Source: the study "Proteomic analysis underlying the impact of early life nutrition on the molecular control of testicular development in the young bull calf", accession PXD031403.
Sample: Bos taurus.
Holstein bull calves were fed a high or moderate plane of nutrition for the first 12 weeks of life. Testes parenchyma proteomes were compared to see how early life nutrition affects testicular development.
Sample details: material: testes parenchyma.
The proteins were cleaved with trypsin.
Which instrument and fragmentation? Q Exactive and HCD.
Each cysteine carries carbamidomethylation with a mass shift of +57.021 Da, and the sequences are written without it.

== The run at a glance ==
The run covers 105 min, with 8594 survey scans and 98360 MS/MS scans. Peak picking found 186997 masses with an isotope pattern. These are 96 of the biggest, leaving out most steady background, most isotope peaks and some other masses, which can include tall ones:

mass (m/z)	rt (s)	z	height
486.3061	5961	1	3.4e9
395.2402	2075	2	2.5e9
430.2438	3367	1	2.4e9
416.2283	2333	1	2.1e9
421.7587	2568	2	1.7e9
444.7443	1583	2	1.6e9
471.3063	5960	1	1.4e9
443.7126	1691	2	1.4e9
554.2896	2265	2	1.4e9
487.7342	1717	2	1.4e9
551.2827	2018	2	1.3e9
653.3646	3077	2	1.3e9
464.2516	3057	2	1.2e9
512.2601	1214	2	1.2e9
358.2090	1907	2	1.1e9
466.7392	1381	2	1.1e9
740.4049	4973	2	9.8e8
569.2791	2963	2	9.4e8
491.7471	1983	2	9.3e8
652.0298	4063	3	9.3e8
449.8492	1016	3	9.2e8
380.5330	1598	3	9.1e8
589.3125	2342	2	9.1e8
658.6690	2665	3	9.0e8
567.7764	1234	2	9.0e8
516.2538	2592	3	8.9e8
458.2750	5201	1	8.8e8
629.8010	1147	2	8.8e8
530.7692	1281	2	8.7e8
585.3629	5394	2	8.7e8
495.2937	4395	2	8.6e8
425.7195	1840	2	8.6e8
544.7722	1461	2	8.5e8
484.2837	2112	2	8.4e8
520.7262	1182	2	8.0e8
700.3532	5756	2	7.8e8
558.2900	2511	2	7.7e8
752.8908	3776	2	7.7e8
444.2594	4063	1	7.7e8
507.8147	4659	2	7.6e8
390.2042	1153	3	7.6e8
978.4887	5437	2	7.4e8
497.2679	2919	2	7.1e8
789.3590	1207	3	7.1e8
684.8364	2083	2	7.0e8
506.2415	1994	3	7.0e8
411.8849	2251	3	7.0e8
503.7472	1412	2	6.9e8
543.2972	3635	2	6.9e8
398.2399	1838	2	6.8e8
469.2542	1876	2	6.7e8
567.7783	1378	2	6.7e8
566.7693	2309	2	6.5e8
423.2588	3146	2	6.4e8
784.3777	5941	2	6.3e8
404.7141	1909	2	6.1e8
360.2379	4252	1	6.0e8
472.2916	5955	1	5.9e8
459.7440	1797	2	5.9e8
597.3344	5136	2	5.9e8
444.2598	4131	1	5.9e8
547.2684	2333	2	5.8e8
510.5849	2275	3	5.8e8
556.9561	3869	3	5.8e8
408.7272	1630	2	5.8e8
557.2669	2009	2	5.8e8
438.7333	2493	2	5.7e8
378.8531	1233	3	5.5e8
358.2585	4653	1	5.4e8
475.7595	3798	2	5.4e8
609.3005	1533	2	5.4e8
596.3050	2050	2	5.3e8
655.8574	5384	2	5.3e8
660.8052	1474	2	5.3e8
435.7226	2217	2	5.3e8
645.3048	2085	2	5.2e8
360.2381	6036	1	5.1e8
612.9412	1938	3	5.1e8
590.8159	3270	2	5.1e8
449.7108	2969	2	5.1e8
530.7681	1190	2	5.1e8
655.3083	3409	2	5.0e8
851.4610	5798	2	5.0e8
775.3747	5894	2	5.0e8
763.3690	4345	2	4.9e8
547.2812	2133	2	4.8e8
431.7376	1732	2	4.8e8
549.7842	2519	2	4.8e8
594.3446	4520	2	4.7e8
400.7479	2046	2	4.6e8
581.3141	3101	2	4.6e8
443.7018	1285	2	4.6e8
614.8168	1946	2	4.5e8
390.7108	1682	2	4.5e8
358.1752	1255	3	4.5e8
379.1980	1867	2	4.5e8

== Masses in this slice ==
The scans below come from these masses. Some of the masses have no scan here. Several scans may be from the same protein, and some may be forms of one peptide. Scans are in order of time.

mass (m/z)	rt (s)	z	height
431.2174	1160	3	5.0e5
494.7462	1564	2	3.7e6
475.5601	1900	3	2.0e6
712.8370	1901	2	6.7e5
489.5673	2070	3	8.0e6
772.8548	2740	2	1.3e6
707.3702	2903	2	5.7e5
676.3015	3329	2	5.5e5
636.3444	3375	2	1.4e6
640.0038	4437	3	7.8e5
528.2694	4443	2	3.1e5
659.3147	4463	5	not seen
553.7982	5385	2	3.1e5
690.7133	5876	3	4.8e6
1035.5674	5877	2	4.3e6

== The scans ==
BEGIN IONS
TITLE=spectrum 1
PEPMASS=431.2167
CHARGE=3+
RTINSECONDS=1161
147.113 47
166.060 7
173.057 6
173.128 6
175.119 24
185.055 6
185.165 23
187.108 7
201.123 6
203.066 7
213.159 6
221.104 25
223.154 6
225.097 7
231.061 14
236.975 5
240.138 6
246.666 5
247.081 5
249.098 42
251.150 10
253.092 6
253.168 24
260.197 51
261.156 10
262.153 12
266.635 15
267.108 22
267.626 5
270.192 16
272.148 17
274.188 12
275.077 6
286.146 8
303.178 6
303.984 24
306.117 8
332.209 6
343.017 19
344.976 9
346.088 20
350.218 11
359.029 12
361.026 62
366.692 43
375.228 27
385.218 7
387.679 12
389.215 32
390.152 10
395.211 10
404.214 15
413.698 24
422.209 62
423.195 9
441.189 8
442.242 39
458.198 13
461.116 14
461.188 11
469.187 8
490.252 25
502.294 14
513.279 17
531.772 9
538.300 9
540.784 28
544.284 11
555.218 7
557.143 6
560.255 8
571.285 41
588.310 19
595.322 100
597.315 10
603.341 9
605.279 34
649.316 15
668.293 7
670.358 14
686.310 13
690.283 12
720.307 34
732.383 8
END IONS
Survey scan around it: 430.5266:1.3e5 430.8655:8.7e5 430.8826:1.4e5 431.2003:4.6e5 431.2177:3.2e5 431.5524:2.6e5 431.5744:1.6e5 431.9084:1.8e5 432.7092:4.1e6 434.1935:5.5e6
Ranking:
* DHHAVETLGGQK - high, 90%
From: Calmodulin regulated spectrin associated protein family member 2 (CAMSAP2, G5E5A1)
Annotated peaks: 147.113 y1; 225.097 a2; 253.092 b2; 366.692 y7²⁺; 389.215 y4; 390.152 b3; 461.188 b4; 502.294 y5; 560.255 b5; 603.341 y6; 732.383 y7
Probable second peptide in the scan: LRDGEDDDDIK, charge 3, m/z 430.87; its peaks: 260.197 y2; 270.192 b2; 385.218 b3; 442.242 b4; 490.252 y4; 571.285 b5; 686.310 b6

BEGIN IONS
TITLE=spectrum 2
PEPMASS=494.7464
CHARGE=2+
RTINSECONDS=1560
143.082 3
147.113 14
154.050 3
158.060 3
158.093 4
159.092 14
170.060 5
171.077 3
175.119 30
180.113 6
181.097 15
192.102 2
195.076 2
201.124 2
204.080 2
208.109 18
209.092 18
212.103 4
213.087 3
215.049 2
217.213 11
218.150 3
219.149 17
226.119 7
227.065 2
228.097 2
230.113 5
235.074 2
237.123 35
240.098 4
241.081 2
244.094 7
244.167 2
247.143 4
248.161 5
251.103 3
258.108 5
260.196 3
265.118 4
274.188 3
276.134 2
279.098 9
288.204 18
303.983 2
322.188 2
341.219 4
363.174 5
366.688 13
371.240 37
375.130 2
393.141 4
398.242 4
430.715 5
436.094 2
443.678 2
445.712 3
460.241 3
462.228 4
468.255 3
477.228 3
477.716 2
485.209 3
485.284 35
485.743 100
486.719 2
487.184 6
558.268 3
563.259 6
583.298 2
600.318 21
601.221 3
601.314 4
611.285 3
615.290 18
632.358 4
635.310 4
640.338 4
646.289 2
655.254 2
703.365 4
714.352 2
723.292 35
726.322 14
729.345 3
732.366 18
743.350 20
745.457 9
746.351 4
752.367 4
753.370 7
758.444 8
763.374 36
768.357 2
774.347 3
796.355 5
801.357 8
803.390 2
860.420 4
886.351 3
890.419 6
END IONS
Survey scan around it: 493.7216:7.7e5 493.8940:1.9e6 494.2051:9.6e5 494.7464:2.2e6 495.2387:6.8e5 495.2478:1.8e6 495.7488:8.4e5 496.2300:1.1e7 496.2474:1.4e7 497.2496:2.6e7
Ranking:
* QPYDNPVR - very high, 99%
From: Transmembrane 9 superfamily member 4 (TM9SF4, A5D7E2)
Annotated peaks: 158.093 y1-NH3; 175.119 y1; 208.109 b2-H2O; 209.092 b2-NH3; 212.103 int NP; 226.119 b2; 251.103 int YD-CO; 274.188 y2; 279.098 int YD; 371.240 y3; 393.141 int YDN; 430.715 y7²⁺; 468.255 y4-NH3; 485.284 y4; 485.743 precursor-H2O²⁺; 487.184 b4-NH3; 601.221 b5-NH3; 746.351 y6-NH3; 763.374 y6; 860.420 y7

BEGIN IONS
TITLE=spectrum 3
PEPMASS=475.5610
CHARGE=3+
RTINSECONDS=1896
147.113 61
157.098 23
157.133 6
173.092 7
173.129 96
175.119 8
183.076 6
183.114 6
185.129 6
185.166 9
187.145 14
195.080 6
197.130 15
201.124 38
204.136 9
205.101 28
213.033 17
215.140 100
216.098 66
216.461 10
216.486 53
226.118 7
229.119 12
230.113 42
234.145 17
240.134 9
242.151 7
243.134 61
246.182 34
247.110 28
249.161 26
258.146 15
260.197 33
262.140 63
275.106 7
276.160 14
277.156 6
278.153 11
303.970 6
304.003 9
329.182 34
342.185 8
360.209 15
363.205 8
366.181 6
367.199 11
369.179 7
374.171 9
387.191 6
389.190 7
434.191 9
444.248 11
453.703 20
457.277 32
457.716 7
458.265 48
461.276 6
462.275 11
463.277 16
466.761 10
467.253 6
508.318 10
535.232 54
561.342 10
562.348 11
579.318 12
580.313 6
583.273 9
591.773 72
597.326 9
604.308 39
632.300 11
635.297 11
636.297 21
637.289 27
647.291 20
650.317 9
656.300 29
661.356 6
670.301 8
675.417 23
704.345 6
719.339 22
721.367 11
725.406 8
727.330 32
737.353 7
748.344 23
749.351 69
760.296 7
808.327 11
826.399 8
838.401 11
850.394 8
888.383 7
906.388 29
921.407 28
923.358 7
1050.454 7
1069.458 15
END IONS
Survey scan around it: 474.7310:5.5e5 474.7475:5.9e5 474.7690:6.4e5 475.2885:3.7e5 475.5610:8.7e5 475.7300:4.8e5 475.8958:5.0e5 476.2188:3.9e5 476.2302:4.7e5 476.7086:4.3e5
Ranking:
* LELYSNRDGDDK - very high, 99%
From: Transmembrane 9 superfamily member 4 (TM9SF4, A5D7E2)
Annotated peaks: 147.113 y1; 215.140 a2; 243.134 b2; 262.140 y2; 434.191 y4; 453.703 y8²⁺; 535.232 y9²⁺; 591.773 y10²⁺; 647.291 y11-H2O²⁺; 656.300 y11²⁺; 888.383 y8-H2O; 906.388 y8; 1069.458 y9

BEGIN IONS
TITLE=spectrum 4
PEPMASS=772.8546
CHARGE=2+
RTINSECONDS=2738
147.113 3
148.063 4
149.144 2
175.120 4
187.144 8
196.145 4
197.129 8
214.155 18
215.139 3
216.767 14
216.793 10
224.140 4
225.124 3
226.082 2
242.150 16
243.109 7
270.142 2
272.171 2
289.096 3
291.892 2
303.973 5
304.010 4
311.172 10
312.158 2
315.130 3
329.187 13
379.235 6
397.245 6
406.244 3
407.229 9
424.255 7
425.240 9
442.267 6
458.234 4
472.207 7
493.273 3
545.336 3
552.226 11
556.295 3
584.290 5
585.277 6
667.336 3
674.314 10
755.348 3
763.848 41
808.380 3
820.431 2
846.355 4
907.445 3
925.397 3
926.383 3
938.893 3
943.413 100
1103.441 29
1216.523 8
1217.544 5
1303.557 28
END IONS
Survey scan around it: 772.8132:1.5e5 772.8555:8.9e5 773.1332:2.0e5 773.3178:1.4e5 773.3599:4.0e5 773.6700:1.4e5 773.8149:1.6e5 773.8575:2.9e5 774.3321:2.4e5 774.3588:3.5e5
Ranking:
* QLSLCPGDSEEGPR - very high, 99%
From: Solute carrier family 23 member 2 (E1BIE9)
Annotated peaks: 175.120 y1; 214.155 a2; 224.140 b2-H2O; 225.124 b2-NH3; 242.150 b2; 272.171 y2; 311.172 b3-H2O; 312.158 b3-NH3; 329.187 b3; 424.255 b4-H2O; 425.240 b4-NH3; 442.267 b4; 458.234 y4; 472.207 y9²⁺; 552.226 y10²⁺; 584.290 b5-H2O; 585.277 b5-NH3; 674.314 y6; 763.848 precursor-H2O²⁺; 846.355 y8; 925.397 y9-H2O; 926.383 y9-NH3; 943.413 y9; 1103.441 y10; 1216.523 b11; 1303.557 y12

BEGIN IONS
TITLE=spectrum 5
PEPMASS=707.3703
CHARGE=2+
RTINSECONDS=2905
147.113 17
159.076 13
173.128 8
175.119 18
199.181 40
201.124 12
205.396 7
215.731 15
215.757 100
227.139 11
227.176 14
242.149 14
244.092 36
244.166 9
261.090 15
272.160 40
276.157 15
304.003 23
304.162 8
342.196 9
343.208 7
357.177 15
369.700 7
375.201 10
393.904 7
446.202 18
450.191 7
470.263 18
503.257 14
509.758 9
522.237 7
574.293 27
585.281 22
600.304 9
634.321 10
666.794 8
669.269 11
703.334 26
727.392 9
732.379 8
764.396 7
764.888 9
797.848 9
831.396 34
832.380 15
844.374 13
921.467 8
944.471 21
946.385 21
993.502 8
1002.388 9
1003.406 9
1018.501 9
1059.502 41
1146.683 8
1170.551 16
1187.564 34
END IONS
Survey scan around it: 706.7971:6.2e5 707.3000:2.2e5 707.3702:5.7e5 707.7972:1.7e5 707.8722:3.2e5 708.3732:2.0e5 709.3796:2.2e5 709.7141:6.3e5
Ranking:
* LLQDLQEAQAER - very high, 99%
From: Bromodomain-containing protein 9 (BRD9, A0AAA9T8L9)
Annotated peaks: 175.119 y1; 199.181 a2; 227.176 b2; 304.162 y2; 357.177 int LQD; 375.201 y3; 470.263 b4; 503.257 y4; 574.293 y5; 585.281 y10-H2O²⁺; 703.334 y6; 831.396 y7; 944.471 y8; 1059.502 y9; 1170.551 y10-NH3; 1187.564 y10

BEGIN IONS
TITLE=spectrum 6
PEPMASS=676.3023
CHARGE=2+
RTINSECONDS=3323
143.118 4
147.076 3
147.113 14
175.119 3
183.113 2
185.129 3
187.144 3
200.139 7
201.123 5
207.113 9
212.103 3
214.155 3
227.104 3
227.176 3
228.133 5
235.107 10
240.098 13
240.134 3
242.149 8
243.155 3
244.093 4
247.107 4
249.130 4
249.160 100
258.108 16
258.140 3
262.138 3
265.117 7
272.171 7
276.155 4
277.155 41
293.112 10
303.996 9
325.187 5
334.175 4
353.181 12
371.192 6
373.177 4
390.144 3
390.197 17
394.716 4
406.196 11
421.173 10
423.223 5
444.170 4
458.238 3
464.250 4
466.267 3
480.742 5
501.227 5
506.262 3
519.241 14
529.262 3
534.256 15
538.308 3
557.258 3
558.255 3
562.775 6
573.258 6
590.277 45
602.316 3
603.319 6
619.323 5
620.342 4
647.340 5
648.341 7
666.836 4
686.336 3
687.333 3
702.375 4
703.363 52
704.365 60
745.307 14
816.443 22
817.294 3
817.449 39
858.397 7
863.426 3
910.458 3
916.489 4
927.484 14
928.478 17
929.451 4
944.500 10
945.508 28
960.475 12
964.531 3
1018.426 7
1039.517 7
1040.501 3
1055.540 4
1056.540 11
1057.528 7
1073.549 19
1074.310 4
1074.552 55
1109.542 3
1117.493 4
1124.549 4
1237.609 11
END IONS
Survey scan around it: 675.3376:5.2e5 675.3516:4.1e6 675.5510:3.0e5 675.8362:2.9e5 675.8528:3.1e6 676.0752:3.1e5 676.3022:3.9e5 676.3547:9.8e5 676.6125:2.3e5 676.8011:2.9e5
Ranking:
* SFVCLGDDGEPR - high, 90%
From: Calmodulin regulated spectrin associated protein family member 2 (CAMSAP2, G5E5A1)
Annotated peaks: 175.119 y1; 207.113 a2; 235.107 b2; 272.171 y2; 334.175 b3; 458.238 y4; 573.258 y5; 745.307 y7; 858.397 y8; 1018.426 y9; 1117.493 y10
Probable second peptide in the scan: LYEQILAENEK, charge 2, m/z 675.35; its peaks: 147.113 y1; 276.155 y2; 277.155 b2; 390.197 y3; 406.196 b3; 519.241 y4; 534.256 b4; 590.277 y5; 647.340 b5; 703.363 y6; 816.443 y7; 944.500 y8; 1073.549 y9; 1074.552 b9

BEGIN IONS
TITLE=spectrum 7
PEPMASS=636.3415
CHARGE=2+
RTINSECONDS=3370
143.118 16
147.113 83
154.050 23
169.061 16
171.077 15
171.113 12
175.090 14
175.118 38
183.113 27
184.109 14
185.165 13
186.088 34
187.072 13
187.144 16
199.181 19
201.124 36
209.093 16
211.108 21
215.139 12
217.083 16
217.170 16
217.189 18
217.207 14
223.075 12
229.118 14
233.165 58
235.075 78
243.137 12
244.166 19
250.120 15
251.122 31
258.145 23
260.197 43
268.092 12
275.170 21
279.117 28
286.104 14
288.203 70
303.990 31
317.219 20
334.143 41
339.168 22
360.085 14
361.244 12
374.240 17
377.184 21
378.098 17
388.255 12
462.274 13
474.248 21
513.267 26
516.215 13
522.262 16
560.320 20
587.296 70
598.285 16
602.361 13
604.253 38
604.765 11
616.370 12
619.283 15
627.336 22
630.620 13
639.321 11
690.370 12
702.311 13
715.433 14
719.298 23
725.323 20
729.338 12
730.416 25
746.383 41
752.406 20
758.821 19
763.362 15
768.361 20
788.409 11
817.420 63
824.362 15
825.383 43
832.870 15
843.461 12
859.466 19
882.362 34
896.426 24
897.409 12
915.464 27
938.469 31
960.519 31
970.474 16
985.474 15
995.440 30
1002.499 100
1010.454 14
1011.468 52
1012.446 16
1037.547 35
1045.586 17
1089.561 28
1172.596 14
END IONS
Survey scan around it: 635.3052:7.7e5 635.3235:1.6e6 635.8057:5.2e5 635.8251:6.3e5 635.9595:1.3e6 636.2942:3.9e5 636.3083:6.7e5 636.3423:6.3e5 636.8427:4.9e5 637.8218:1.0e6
Ranking:
* VGIGQAGEWVQK - very high, 99%
From: DNA-3-methyladenine glycosylase II (MPG, F1MKN2)
Annotated peaks: 147.113 y1; 258.145 y2-NH3; 275.170 y2; 374.240 y3; 560.320 y4; 627.336 precursor-H2O²⁺; 746.383 y6; 817.420 y7; 985.474 y9-NH3; 1002.499 y9; 1172.596 y11

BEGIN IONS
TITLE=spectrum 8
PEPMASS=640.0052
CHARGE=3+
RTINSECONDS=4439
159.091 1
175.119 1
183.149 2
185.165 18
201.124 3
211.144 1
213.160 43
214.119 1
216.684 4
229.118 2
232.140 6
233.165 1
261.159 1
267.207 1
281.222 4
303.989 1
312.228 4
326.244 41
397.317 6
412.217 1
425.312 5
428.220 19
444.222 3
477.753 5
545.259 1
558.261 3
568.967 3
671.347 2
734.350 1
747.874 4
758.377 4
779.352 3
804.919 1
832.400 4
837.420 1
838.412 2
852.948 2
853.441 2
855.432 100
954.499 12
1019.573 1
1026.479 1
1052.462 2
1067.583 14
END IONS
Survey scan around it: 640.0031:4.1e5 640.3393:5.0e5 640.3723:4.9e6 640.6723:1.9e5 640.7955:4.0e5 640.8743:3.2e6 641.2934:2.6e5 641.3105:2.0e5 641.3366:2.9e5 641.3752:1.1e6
Ranking: none found

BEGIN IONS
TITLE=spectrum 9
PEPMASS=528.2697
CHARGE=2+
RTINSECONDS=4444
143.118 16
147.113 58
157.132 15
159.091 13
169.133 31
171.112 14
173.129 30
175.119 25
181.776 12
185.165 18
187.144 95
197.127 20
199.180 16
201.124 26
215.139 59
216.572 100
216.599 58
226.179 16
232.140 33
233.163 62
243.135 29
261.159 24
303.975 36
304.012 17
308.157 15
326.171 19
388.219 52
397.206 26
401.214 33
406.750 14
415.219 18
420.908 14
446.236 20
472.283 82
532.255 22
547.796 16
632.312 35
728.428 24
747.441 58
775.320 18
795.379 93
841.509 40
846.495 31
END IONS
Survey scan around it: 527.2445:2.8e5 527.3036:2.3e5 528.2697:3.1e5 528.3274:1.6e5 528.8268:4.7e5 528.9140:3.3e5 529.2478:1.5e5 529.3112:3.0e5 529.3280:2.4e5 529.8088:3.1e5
Ranking:
* FIYWVDGR - very high, 99%
From: Low-density lipoprotein receptor-related protein (LRP5, F1N1K8)
Annotated peaks: 159.091 Imm-W; 175.119 y1; 232.140 y2; 233.163 a2; 261.159 b2; 446.236 y4; 632.312 y5; 795.379 y6

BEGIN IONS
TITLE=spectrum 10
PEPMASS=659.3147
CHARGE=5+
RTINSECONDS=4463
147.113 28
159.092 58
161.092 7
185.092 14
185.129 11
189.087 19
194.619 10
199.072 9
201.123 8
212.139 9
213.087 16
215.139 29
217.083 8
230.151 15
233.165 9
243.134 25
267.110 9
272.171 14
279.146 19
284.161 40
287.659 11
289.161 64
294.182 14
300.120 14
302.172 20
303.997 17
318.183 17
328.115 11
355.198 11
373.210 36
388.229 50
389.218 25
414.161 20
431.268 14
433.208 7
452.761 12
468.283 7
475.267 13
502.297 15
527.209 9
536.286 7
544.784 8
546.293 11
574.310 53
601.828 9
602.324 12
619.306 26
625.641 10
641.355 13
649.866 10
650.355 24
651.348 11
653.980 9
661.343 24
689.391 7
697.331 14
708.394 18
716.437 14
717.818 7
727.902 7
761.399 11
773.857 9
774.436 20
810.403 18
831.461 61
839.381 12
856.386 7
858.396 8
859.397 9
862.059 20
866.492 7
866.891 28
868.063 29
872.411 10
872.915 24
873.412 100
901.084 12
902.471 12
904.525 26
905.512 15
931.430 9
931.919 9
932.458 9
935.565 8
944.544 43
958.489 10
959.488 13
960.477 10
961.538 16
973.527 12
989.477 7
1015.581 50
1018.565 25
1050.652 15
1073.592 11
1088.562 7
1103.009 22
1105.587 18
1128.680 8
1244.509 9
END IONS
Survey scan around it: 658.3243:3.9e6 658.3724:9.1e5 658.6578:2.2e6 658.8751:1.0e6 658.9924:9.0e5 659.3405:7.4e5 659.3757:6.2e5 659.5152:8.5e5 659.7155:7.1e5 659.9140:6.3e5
Ranking:
* AGQDHVDFGSTEPHTVLFHEPGSSSVWVGGR - low, 60%
From: Semaphorin-7A (SEMA7A, A0AAA9SEK8), if the peptide is right
Annotated peaks: 159.092 Imm-W; 194.619 y4²⁺; 279.146 y5-NH3²⁺; 287.659 y5²⁺; 289.161 y3; 388.229 y4; 544.784 y11²⁺; 574.310 y5; 1088.562 y11; 1103.009 b20²⁺; 1244.509 b12
Probable second peptide in the scan: DPSGGPVSLDFVK, charge 2, m/z 659.34; its peaks: 147.113 y1; 213.087 b2; 300.120 b3; 414.161 b5; 708.394 y6; 810.403 b9; 961.538 y9; 1018.565 y10; 1105.587 y11

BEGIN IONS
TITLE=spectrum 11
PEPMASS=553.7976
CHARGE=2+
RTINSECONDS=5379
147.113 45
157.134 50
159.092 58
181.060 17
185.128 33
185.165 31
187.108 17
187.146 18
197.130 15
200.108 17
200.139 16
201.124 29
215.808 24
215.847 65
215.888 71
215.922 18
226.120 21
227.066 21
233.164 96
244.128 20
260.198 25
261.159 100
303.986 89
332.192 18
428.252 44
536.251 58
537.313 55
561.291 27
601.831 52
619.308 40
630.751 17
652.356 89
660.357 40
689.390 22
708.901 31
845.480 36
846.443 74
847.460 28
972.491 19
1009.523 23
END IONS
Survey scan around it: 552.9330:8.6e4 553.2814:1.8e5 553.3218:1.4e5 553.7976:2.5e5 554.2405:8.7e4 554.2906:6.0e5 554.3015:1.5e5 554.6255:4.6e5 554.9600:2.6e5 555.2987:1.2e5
Ranking:
* LFWVDADLK - very high, 99%
From: Low-density lipoprotein receptor-related protein (LRP5, F1N1K8)
Annotated peaks: 147.113 y1; 159.092 Imm-W; 233.164 a2; 260.198 y2; 261.159 b2; 428.252 y4-H2O; 561.291 y5; 660.357 y6; 846.443 y7

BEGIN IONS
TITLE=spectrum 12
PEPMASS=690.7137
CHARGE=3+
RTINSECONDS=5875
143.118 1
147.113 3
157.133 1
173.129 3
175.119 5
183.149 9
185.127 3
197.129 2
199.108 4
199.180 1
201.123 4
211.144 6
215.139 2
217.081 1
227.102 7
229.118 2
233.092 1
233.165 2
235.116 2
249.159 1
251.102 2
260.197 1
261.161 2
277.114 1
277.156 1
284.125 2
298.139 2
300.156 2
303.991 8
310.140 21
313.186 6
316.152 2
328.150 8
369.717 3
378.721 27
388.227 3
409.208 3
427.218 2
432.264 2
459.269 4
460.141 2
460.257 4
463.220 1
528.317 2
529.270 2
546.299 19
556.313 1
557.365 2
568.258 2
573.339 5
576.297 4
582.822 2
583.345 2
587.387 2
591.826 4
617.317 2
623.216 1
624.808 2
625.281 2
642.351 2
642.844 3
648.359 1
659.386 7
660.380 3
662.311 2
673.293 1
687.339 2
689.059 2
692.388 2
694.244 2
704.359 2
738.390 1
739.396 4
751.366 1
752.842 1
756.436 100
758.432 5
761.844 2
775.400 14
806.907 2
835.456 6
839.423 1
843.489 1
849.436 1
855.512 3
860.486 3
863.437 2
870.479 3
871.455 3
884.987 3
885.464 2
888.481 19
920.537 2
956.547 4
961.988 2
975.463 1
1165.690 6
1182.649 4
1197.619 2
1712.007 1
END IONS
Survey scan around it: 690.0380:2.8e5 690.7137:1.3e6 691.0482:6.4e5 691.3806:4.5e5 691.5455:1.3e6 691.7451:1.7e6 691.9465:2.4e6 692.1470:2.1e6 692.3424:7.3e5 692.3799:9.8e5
Ranking:
* IAQFLSDIPETVPLSAVNR - very high, 99%
From: Acetyl-CoA acyltransferase 1 (ACAA1, Q3ZC41)
Annotated peaks: 157.133 a2; 173.129 int LS-CO; 175.119 y1; 183.149 int IP-CO; 185.127 b2; 197.129 int VP; 199.108 int PE-CO; 201.123 int LS; 211.144 int IP; 227.102 int PE; 229.118 int DI; 233.165 int FL-CO; 261.161 int FL; 298.139 int LSD-H2O; 310.140 int PET-H2O; 313.186 b3; 316.152 int LSD; 328.150 int PET; 369.717 y7-H2O²⁺; 378.721 y7²⁺; 388.227 y3; 427.218 int PETV; 432.264 a4; 459.269 y4; 460.257 b4; 463.220 int FLSD; 529.270 y5-NH3; 546.299 y5; 556.313 b5-NH3; 573.339 b5; 582.822 y11-H2O²⁺; 591.826 y11²⁺; 642.351 b6-H2O; 648.359 y12²⁺; 659.386 y6; 660.380 b6; 739.396 y7-NH3; 756.436 y7; 775.400 b7; 855.512 y8; 860.486 a8; 870.479 b8-H2O; 871.455 b8-NH3; 888.481 b8; 956.547 y9; 1182.649 y11; 1197.619 b11-H2O

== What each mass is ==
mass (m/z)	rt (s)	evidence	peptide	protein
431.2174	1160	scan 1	DHHAVETLGGQK	CAMSAP2
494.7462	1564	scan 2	QPYDNPVR	TM9SF4
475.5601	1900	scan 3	LELYSNRDGDDK	TM9SF4
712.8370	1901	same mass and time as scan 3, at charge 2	LELYSNRDGDDK	TM9SF4
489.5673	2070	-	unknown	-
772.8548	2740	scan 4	QLSLCPGDSEEGPR	Solute carrier family 23 member 2 (E1BIE9)
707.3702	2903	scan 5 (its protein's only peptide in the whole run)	LLQDLQEAQAER	BRD9 (rests on one peptide)
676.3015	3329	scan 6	SFVCLGDDGEPR	CAMSAP2
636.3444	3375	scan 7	VGIGQAGEWVQK	MPG
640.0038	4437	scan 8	unknown	-
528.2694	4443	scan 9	FIYWVDGR	LRP5
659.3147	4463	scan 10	AGQDHVDFGSTEPHTVLFHEPGSSSVWVGGR (uncertain)	SEMA7A, if the peptide is right
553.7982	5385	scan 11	LFWVDADLK	LRP5
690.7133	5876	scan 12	IAQFLSDIPETVPLSAVNR	ACAA1
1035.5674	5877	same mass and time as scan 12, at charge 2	IAQFLSDIPETVPLSAVNR	ACAA1

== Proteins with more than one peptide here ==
- Scans 1 and 6: 2 peptides of Calmodulin regulated spectrin associated protein family member 2 (CAMSAP2, G5E5A1). These scans cover residues 204-215 and 998-1009 of its 1460 residues.
- Scans 2 and 3: 2 peptides of Transmembrane 9 superfamily member 4 (TM9SF4, A5D7E2). These scans cover residues 144-155 and 475-482 of its 642 residues.
- Scans 9 and 11: 2 peptides of Low-density lipoprotein receptor-related protein (LRP5, F1N1K8). These scans cover residues 990-997 and 1126-1134 of its 1625 residues.